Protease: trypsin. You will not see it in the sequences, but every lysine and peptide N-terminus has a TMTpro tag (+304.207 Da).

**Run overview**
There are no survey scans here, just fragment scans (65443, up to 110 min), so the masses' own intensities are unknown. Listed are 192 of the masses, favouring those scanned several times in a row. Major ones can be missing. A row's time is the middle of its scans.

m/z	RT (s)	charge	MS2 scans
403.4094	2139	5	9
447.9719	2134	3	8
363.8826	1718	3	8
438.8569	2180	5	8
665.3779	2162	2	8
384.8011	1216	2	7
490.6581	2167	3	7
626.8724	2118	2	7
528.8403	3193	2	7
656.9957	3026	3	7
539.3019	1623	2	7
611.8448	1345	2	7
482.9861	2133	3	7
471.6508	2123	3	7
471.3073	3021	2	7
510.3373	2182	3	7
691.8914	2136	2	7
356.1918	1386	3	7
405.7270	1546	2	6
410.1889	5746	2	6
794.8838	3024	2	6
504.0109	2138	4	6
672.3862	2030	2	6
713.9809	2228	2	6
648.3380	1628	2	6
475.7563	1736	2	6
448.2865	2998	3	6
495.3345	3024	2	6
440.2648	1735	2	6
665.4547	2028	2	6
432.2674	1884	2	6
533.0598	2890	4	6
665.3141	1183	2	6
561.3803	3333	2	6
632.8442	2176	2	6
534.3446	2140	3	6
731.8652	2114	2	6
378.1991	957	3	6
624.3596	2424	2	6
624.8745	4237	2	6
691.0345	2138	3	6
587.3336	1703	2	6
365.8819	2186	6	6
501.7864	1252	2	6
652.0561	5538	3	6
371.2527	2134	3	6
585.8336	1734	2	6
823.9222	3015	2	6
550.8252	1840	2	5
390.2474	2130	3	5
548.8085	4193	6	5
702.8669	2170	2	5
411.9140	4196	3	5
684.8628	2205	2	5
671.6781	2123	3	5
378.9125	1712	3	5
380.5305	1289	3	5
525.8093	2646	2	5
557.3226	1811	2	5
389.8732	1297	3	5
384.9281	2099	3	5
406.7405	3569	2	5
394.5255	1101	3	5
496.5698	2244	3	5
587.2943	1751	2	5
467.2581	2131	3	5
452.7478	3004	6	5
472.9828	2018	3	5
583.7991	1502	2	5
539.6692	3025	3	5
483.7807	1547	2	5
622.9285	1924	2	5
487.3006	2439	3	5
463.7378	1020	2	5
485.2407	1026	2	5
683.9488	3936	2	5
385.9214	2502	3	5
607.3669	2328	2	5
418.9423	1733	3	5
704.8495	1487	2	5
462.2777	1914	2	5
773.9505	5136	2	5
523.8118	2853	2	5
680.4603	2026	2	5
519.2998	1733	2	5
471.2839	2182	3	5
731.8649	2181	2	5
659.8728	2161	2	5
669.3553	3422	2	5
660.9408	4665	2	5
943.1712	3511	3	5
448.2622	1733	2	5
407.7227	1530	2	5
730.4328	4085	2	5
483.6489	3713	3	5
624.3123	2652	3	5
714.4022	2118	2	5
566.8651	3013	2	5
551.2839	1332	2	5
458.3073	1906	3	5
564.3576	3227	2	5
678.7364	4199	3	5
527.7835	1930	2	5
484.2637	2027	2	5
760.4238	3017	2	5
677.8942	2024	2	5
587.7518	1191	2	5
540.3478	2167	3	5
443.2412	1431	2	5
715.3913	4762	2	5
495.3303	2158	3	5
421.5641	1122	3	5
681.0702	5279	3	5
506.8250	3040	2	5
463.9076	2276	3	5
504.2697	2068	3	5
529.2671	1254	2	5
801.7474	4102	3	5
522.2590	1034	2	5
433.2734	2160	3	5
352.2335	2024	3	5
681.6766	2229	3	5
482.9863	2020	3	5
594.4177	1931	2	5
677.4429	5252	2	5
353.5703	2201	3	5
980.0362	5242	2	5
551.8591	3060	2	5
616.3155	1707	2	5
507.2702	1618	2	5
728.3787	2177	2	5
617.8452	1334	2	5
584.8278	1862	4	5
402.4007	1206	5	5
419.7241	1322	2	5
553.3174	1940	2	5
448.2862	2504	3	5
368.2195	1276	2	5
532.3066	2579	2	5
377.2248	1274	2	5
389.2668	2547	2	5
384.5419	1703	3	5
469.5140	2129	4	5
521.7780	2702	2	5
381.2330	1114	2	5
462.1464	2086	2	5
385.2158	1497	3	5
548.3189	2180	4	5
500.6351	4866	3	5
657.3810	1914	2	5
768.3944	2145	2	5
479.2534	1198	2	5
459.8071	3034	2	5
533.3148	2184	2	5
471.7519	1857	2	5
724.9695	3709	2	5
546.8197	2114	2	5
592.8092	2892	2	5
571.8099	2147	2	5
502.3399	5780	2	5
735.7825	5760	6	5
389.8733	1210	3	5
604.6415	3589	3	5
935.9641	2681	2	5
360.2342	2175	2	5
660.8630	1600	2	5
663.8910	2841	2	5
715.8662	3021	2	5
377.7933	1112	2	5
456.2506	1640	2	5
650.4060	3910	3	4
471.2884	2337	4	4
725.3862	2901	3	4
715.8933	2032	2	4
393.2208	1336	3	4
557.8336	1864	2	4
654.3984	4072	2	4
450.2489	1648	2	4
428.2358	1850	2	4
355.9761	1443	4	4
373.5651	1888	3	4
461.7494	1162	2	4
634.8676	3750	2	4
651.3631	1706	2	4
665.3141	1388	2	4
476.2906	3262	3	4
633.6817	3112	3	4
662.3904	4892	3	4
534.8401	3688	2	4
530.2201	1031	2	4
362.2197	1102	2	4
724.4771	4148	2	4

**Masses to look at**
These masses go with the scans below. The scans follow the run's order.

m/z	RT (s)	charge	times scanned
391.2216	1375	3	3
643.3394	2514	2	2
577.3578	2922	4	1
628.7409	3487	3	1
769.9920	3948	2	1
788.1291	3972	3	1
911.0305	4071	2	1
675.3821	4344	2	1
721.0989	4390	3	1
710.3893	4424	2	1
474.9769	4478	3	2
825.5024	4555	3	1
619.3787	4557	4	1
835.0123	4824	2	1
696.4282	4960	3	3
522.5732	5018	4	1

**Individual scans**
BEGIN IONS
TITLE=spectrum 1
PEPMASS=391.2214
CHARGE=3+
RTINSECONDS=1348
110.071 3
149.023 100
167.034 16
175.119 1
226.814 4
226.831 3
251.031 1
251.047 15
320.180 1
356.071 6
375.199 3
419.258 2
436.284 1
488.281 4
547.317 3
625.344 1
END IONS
First choice: NQHLAER (0.90)
Interpreted peaks: {"488.281": "y4+", "375.199": "y3+", "110.071": "H immonium", "547.317": "b2+", "419.258": "b1+", "175.119": "y1+", "625.344": "y5+"}

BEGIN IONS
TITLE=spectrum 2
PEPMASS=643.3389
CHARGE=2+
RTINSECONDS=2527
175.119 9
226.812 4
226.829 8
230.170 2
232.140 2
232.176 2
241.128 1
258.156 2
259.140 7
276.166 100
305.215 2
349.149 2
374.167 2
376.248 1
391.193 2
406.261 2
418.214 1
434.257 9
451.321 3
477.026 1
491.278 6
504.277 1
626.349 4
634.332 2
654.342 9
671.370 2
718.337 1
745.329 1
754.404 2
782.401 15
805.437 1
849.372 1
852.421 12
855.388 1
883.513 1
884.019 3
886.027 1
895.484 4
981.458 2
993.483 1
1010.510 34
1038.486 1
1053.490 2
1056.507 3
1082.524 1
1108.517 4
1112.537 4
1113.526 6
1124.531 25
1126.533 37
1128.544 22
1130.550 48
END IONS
First choice: EGYQLDTR (0.99)
Interpreted peaks: {"276.166": "y2+", "1010.510": "b6+", "782.401": "b4+", "852.421": "y7+", "434.257": "b1+", "654.342": "b3+", "175.119": "y1+", "259.140": "y2-NH3+", "491.278": "b2+", "895.484": "b5+", "626.349": "a3+", "374.167": "y3-NH3+", "349.149": "int GYQ", "258.156": "y2-H2O+", "754.404": "a4+", "391.193": "y3+", "634.332": "p-H2O++", "305.215": "cleaved tag", "406.261": "a1+", "504.277": "y4+", "993.483": "b6-NH3+"}

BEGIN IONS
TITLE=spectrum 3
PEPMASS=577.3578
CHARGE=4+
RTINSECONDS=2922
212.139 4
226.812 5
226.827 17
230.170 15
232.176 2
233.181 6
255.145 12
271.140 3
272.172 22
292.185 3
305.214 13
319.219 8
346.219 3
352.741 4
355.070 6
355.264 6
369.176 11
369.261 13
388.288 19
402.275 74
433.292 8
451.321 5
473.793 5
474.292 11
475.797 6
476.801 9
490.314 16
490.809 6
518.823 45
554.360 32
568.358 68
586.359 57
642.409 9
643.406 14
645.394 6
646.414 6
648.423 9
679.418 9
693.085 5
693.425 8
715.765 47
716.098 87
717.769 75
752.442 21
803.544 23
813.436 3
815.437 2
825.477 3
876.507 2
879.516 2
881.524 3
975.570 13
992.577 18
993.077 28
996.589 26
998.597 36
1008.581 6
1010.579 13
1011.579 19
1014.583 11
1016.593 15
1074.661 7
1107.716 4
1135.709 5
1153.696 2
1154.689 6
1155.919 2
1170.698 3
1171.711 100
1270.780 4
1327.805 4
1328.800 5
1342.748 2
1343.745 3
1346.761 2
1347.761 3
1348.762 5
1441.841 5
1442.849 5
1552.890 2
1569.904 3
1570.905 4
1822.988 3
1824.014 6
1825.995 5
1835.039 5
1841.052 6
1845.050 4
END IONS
First choice: KQNGVPGVDVKPR (0.99)
Interpreted peaks: {"1171.711": "y8+", "402.275": "y4++", "568.358": "b5++", "586.359": "y8++", "518.823": "b4++", "803.544": "y4+", "272.172": "y2+", "752.442": "b9++", "490.314": "b3++", "369.261": "b1++", "305.214": "cleaved tag", "255.145": "y2-NH3+", "369.176": "int PGVD", "433.292": "b2++", "1074.661": "y7+", "645.394": "b7++", "1154.689": "y8-NH3+", "1442.849": "y11+ isotope", "1135.709": "b5+", "1328.800": "y10+ isotope", "1441.841": "y11+", "1570.905": "y12+ isotope", "352.741": "y3++", "1270.780": "y9+", "1107.716": "a5+", "1327.805": "y10+", "271.140": "int NGV", "1569.904": "y12+", "1552.890": "y12-NH3+", "1153.696": "y8-H2O+"}

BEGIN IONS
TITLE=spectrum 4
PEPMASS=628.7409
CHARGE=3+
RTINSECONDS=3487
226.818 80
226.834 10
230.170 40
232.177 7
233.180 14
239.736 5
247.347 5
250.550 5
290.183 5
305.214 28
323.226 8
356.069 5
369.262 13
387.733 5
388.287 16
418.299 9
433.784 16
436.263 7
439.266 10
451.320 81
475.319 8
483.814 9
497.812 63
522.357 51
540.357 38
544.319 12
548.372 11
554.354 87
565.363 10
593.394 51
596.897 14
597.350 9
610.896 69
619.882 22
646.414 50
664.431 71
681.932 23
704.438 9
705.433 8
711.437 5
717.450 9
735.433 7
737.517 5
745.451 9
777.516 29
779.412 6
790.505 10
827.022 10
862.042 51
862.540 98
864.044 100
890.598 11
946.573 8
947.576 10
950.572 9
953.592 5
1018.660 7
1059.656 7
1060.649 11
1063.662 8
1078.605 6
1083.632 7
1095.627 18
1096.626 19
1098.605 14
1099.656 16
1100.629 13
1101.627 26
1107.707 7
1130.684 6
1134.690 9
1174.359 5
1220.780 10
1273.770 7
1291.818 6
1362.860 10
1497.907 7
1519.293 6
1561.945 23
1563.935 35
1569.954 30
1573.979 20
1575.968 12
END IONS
First choice: KEQLIAAAK (0.99)
Interpreted peaks: {"554.354": "b4++", "451.320": "y1+", "664.431": "y4+", "610.896": "b5++", "497.812": "b3++", "593.394": "y3+", "522.357": "y2+", "646.414": "b6++", "777.516": "y5+", "305.214": "cleaved tag", "681.932": "b7++", "433.784": "b2++", "369.262": "b1++", "890.598": "y6+", "1362.860": "b7+", "1220.780": "b5+", "717.450": "b8++", "1018.660": "y7+", "1107.707": "b4+", "1291.818": "b6+", "1130.684": "y8-NH3+", "737.517": "b1+"}

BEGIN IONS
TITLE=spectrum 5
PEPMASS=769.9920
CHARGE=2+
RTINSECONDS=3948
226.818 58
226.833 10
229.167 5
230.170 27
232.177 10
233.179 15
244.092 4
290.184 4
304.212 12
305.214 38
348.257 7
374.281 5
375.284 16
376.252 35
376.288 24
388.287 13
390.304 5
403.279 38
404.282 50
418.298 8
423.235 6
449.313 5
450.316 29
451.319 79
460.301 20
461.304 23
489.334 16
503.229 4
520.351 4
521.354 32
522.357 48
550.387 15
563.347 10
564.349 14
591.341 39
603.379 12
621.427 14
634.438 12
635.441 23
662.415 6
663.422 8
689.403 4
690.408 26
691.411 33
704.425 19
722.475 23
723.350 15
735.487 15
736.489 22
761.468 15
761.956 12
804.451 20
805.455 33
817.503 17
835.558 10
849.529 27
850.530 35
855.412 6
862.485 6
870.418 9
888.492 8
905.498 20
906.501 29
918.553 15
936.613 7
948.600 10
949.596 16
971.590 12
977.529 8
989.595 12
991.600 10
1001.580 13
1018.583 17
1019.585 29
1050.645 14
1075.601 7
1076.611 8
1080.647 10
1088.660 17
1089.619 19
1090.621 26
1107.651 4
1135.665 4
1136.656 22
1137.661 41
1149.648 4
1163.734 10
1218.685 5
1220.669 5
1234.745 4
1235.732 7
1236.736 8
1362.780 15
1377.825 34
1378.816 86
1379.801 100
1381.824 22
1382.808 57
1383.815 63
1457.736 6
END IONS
First choice: AINTLTAVK (0.99)
Interpreted peaks: {"451.319": "y1+", "305.214": "cleaved tag", "376.252": "b1+", "722.475": "y4+", "704.425": "b4+", "817.503": "b5+", "1088.660": "b8+", "489.334": "b2+", "761.468": "p-NH3++", "550.387": "y2+", "918.553": "b6+", "1050.645": "y7+", "621.427": "y3+", "989.595": "b7+", "603.379": "b3+", "971.590": "b7-H2O+", "1163.734": "y8+", "835.558": "y5+", "936.613": "y6+", "348.257": "a1+"}
Probable second peptide in the scan: VGMVNTLAK (2+), giving b2+ 461.304, y2+ 522.357, y3+ 635.441, b4+ 691.411, y4+ 736.489, b5+ 805.455, y5+ 850.530, b6+ 906.501, y6+ 949.596, b7+ 1019.585, y7+ 1080.647, b8+ 1090.621, y8+ 1137.661

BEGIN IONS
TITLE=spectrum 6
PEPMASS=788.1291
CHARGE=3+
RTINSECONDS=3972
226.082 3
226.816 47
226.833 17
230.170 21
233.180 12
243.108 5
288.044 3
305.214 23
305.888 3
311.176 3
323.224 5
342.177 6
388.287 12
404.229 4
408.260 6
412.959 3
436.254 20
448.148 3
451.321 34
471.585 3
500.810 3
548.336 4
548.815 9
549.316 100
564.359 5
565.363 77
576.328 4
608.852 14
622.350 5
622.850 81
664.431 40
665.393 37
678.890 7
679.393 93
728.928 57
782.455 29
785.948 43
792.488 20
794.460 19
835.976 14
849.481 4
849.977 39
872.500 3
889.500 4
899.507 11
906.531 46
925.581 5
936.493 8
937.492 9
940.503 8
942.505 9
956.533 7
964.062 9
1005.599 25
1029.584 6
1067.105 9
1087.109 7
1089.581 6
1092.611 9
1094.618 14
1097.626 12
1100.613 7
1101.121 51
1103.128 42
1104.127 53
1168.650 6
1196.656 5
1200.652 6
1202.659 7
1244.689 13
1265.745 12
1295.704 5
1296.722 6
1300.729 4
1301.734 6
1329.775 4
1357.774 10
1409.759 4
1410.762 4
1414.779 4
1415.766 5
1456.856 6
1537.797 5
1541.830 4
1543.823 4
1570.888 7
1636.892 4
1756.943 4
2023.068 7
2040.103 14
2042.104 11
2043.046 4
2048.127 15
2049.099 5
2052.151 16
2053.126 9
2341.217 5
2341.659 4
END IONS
First choice: MGKGDFIVNQVNK (0.99)
Interpreted peaks: {"549.316": "b5++", "679.393": "b7++", "622.850": "b6++", "565.363": "y2+", "728.928": "b8++", "906.531": "y5+", "785.948": "b9++", "664.431": "y3+", "849.977": "b10++", "451.321": "y1+", "782.455": "p-NH3+++", "1005.599": "y6+", "305.214": "cleaved tag", "792.488": "y4+", "436.254": "b1+", "1244.689": "b6+", "1265.745": "y8+", "1097.626": "b5+", "899.507": "b11++", "1357.774": "b7+", "964.062": "y12++", "956.533": "b12++", "1570.888": "b9+", "408.260": "a1+", "1456.856": "b8+", "342.177": "int VNQ", "925.581": "b3+", "243.108": "int NQ", "1329.775": "a7+", "889.500": "y5-NH3+", "548.336": "y2-NH3+"}

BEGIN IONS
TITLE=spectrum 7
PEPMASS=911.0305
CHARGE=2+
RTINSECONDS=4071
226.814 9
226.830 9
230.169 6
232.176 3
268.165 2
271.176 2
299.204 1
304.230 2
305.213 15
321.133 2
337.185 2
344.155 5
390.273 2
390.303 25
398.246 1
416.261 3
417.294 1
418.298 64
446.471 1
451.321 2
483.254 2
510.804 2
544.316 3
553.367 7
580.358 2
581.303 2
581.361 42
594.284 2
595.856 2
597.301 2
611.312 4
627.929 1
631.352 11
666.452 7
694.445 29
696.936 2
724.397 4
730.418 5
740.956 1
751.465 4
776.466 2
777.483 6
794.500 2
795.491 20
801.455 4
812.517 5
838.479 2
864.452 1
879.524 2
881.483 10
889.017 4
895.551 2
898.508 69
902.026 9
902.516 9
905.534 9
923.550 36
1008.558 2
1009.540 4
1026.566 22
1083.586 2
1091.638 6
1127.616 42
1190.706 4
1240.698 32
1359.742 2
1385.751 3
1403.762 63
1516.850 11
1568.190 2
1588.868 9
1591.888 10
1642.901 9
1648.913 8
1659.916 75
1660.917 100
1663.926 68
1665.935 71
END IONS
First choice: LYLTQPAVSQQIR (0.99)
Interpreted peaks: {"898.508": "y8+", "418.298": "b1+", "1403.762": "y12+", "1127.616": "y10+", "581.361": "b2+", "923.550": "b5+", "1240.698": "y11+", "694.445": "b3+", "390.303": "a1+", "1026.566": "y9+", "795.491": "b4+", "305.213": "cleaved tag", "631.352": "y5+", "881.483": "y8-NH3+", "902.516": "p-NH3++", "905.534": "b5-H2O+", "902.026": "p-H2O++", "553.367": "a2+", "666.452": "a3+", "1091.638": "b7+", "777.483": "b4-H2O+", "730.418": "y6+", "344.155": "int SQQ", "1009.540": "y9-NH3+", "801.455": "y7+", "611.312": "int PAVSQQ", "1190.706": "b8+", "416.261": "y3+", "544.316": "y4+", "1385.751": "y12-H2O+", "271.176": "y2-NH3+", "895.551": "a5+", "483.254": "int PAVSQ", "1008.558": "y9-H2O+", "268.165": "int PAV"}

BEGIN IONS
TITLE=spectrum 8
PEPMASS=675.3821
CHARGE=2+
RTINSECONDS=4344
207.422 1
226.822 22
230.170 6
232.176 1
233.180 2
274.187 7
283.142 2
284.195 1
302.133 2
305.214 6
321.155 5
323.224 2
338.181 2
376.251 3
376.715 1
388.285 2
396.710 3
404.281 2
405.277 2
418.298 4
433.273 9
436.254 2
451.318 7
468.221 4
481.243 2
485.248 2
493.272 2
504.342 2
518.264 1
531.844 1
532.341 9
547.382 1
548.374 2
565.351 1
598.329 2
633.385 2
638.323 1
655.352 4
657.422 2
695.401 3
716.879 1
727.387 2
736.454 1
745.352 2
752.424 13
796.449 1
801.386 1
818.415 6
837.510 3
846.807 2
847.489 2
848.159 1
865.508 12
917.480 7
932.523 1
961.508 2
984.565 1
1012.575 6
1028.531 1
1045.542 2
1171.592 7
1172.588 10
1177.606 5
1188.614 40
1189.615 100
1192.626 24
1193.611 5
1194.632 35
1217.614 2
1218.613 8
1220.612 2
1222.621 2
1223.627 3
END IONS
First choice: QVYGLFYR (0.99)
Interpreted peaks: {"752.424": "b4+", "865.508": "b5+", "433.273": "b1+", "532.341": "b2+", "917.480": "y7+", "305.214": "cleaved tag", "1012.575": "b6+", "818.415": "y6+", "321.155": "y2-NH3+", "655.352": "y5+", "468.221": "y3-NH3+", "837.510": "a5+", "695.401": "b3+", "485.248": "y3+", "338.181": "y2+", "598.329": "y4+", "405.277": "a1+", "847.489": "b5-H2O+", "481.243": "int YGLF", "504.342": "a2+", "801.386": "y6-NH3+", "638.323": "y5-NH3+"}

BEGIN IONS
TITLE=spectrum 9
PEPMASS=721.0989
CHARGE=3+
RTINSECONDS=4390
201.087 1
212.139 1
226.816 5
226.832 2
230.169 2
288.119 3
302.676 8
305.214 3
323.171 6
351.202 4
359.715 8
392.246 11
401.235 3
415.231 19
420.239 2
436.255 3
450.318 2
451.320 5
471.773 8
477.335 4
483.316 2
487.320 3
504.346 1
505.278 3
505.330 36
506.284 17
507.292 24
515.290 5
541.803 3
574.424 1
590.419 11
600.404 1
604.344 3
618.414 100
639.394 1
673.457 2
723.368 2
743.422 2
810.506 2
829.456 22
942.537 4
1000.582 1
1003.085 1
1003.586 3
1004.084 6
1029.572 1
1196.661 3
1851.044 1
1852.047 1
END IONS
First choice: DLKPGWLYEK (0.90)
Interpreted peaks: {"505.330": "a2+", "392.246": "a1+", "451.320": "y1+", "305.214": "cleaved tag", "1196.661": "y7+", "541.803": "y6-NH3++", "483.316": "b3++", "743.422": "y3+", "420.239": "b1+"}

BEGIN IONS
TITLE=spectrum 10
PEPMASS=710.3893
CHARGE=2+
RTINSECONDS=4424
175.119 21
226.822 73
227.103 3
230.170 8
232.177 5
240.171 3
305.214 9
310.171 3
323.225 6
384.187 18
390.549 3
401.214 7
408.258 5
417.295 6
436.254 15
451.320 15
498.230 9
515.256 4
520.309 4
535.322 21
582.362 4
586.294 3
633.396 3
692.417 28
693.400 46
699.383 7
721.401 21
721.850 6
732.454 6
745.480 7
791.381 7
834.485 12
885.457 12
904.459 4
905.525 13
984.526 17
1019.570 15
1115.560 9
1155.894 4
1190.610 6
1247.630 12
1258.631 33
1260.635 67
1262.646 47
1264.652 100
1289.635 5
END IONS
First choice: MVWLANPER (0.99)
Interpreted peaks: {"693.400": "a3+", "721.401": "b3+", "175.119": "y1+", "535.322": "b2+", "384.187": "y3-NH3+", "984.526": "y8+", "1019.570": "b6+", "436.254": "b1+", "905.525": "b5+", "885.457": "y7+", "834.485": "b4+", "305.214": "cleaved tag", "498.230": "y4-NH3+", "401.214": "y3+", "699.383": "y6+", "408.258": "a1+", "515.256": "y4+", "586.294": "y5+"}

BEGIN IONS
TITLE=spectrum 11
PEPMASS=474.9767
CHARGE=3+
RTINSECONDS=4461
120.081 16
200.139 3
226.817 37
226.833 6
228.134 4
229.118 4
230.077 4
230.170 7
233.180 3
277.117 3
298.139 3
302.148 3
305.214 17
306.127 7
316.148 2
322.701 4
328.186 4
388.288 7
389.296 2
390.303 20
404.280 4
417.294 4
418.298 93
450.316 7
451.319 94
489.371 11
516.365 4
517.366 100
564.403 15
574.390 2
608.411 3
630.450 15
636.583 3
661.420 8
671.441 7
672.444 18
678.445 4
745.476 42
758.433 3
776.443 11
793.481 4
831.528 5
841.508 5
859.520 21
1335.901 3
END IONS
First choice: IVLDNLK (0.85); LVLDNLK (0.05)
Leucine and isoleucine cannot be told apart here.
Interpreted peaks (top candidate): {"517.366": "b2+", "451.319": "y1+", "418.298": "b1+", "745.476": "b4+", "859.520": "b5+", "390.303": "a1+", "305.214": "cleaved tag", "630.450": "b3+", "564.403": "y2+", "776.443": "y4-NH3+", "489.371": "a2+", "661.420": "y3-NH3+", "831.528": "a5+", "841.508": "b5-H2O+", "678.445": "y3+", "230.077": "int DN", "229.118": "int LD", "228.134": "int NL", "328.186": "int VLD", "200.139": "int NL-CO"}

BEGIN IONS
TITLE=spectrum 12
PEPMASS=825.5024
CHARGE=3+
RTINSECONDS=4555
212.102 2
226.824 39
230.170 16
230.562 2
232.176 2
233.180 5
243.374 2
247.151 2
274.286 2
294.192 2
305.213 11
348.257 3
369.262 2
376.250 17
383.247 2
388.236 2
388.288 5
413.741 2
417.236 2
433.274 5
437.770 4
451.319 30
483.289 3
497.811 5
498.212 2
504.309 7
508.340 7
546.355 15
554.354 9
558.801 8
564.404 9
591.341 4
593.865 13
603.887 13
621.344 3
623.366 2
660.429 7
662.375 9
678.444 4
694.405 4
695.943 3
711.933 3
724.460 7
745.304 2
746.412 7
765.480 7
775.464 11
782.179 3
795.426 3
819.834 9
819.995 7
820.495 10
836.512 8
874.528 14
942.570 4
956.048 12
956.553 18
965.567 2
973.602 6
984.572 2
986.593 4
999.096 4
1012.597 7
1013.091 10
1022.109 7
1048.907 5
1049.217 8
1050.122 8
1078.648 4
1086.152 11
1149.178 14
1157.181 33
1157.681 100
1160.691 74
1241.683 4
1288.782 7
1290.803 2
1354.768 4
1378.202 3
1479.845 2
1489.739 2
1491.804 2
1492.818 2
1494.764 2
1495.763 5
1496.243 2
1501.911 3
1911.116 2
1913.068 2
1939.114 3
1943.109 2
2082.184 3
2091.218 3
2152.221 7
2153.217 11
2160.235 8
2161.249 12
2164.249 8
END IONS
First choice: AGASALVVGRPILEASNIK (0.99)
Interpreted peaks: {"451.319": "y1+", "956.553": "b17++ isotope", "376.250": "b1+", "874.528": "b7+", "593.865": "b10++", "956.048": "b17++", "305.213": "cleaved tag", "775.464": "b6+", "1013.091": "y17-NH3++", "820.495": "b14++ isotope", "564.404": "y2+", "819.834": "p-NH3+++", "662.375": "b5+", "1050.122": "y18++", "836.512": "y5+", "819.995": "b14++", "765.480": "y4+", "504.309": "b3+", "1012.597": "b18++", "1288.782": "y9+", "973.602": "b8+", "433.274": "b2+", "591.341": "b4+", "1078.648": "y7+", "678.444": "y3+", "942.570": "y15++", "2082.184": "y18-NH3+", "348.257": "a1+", "1501.911": "y11+", "483.289": "y6++", "965.567": "y6+", "1911.116": "b17+", "383.247": "y4++"}

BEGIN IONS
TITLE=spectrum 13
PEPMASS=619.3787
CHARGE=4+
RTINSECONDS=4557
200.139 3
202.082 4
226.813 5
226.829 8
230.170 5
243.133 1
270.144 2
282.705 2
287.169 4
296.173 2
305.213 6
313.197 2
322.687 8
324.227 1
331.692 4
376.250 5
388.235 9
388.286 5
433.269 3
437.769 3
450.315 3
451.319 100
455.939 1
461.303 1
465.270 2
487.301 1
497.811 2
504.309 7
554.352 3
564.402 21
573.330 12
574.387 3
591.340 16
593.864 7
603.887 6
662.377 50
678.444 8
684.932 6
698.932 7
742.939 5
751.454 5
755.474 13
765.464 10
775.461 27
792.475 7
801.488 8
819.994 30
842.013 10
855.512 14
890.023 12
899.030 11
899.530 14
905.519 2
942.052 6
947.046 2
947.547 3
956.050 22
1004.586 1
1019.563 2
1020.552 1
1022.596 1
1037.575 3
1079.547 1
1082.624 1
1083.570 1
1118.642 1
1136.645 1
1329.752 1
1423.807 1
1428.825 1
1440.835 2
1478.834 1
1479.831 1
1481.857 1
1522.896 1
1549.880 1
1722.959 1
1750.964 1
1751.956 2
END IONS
The same neutral mass as scan 12, at another charge and at about the same time. Recurring here: scan 12's b5+, b6+, b10++, b14++, b17++, y1+, y2+ and y3+.
First choice: AGASALVVGRPILEASNIK (0.99)
Interpreted peaks: {"451.319": "y1+", "662.377": "b5+", "819.994": "b14++", "775.461": "b6+", "956.050": "b17++", "564.402": "y2+", "591.340": "b4+", "855.512": "b15++", "899.530": "b16++ isotope", "755.474": "b13++", "573.330": "b4-H2O+", "890.023": "b16-H2O++", "899.030": "b16++", "842.013": "y13-NH3++", "678.444": "y3+", "792.475": "y12-NH3++", "698.932": "b12++", "593.864": "b10++", "504.309": "b3+", "305.213": "cleaved tag", "376.250": "b1+", "742.939": "y11-NH3++", "751.454": "y11++", "202.082": "int SN", "433.269": "b2+", "947.547": "y6-H2O+", "313.197": "int VGR", "947.046": "b17-H2O++", "282.705": "y2++", "243.133": "int LE", "324.227": "int PIL"}

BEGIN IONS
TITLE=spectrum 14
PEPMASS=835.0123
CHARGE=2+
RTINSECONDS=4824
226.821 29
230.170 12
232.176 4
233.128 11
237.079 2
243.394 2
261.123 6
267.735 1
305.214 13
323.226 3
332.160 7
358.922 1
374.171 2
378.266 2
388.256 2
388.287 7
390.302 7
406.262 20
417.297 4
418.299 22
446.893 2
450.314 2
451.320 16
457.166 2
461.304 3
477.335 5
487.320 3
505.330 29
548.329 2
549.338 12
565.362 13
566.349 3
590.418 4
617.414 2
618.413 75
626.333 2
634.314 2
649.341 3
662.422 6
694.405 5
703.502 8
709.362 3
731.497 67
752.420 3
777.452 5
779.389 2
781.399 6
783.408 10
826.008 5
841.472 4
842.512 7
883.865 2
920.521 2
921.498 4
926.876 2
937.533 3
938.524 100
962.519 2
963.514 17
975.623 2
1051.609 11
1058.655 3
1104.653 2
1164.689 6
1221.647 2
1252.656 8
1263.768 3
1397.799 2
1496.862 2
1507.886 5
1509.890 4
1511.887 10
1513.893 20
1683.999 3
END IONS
First choice: TVLIPFENK (0.99)
Interpreted peaks: {"938.524": "y5+", "618.413": "b3+", "731.497": "b4+", "505.330": "b2+", "406.262": "b1+", "451.320": "y1+", "305.214": "cleaved tag", "565.362": "y2+", "1051.609": "y6+", "703.502": "a4+", "1164.689": "y7+", "477.335": "a2+", "826.008": "p-H2O++", "694.405": "y3+", "841.472": "y4+", "590.418": "a3+", "921.498": "y5-NH3+", "487.320": "b2-H2O+", "1263.768": "y8+", "920.521": "y5-H2O+", "1104.653": "b7+", "378.266": "a1+", "374.171": "int PFE", "975.623": "b6+"}

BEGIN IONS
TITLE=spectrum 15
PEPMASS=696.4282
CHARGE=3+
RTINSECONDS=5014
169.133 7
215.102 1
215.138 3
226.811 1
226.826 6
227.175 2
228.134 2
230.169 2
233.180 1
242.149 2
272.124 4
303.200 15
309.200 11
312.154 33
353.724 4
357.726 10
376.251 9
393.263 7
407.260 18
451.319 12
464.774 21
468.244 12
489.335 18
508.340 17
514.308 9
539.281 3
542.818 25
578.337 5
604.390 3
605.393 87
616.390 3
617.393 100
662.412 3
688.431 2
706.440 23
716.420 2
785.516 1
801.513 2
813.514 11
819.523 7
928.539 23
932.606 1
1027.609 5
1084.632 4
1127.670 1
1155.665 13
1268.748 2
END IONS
First choice: AIQPVDVGAILTPGK (0.99)
Interpreted peaks: {"617.393": "b3+", "605.393": "y3+", "312.154": "int PVD", "706.440": "y4+", "928.539": "b6+", "489.335": "b2+", "508.340": "y2+", "303.200": "y3++", "1155.665": "b9+", "468.244": "int PVDVG", "451.319": "y1+", "813.514": "b5+", "376.251": "b1+", "819.523": "y5+", "1027.609": "b7+", "1084.632": "b8+", "353.724": "y4++", "272.124": "int DVG", "215.138": "int LT", "539.281": "int PVDVGA", "801.513": "y5-H2O+", "1268.748": "b10+", "227.175": "int IL", "228.134": "int VGA", "242.149": "int IQ", "688.431": "y4-H2O+", "785.516": "a5+", "215.102": "int VD", "932.606": "y6+", "1127.670": "a9+"}

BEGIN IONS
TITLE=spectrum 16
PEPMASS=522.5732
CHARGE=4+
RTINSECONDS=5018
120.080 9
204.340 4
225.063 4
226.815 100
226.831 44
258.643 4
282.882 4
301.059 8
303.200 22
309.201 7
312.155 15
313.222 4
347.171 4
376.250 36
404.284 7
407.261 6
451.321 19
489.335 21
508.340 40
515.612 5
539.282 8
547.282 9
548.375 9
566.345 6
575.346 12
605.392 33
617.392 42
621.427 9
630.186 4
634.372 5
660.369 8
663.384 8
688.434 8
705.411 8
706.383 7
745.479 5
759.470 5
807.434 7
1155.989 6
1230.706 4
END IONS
Same neutral mass as scan 15, in a different charge state and at about the same time. The peaks in common include scan 15's b1+, b2+, b3+, y1+, y2+, y3+ and y3++.
First choice: AIQPVDVGAILTPGK (0.90)
Interpreted peaks: {"617.392": "b3+", "508.340": "y2+", "376.250": "b1+", "605.392": "y3+", "303.200": "y3++", "489.335": "b2+", "451.321": "y1+", "312.155": "int PVD", "539.282": "int PVDVGA", "688.434": "y4-H2O+"}

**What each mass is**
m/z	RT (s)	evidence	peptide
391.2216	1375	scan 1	NQHLAER
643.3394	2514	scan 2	EGYQLDTR
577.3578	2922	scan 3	KQNGVPGVDVKPR
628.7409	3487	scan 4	KEQLIAAAK
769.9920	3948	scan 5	AINTLTAVK
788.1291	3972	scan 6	MGKGDFIVNQVNK
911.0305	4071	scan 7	LYLTQPAVSQQIR
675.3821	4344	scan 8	QVYGLFYR
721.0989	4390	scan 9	DLKPGWLYEK
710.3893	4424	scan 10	MVWLANPER
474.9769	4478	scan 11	IVLDNLK
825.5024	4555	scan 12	AGASALVVGRPILEASNIK
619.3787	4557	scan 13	AGASALVVGRPILEASNIK
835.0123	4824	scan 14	TVLIPFENK
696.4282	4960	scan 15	AIQPVDVGAILTPGK
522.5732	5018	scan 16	AIQPVDVGAILTPGK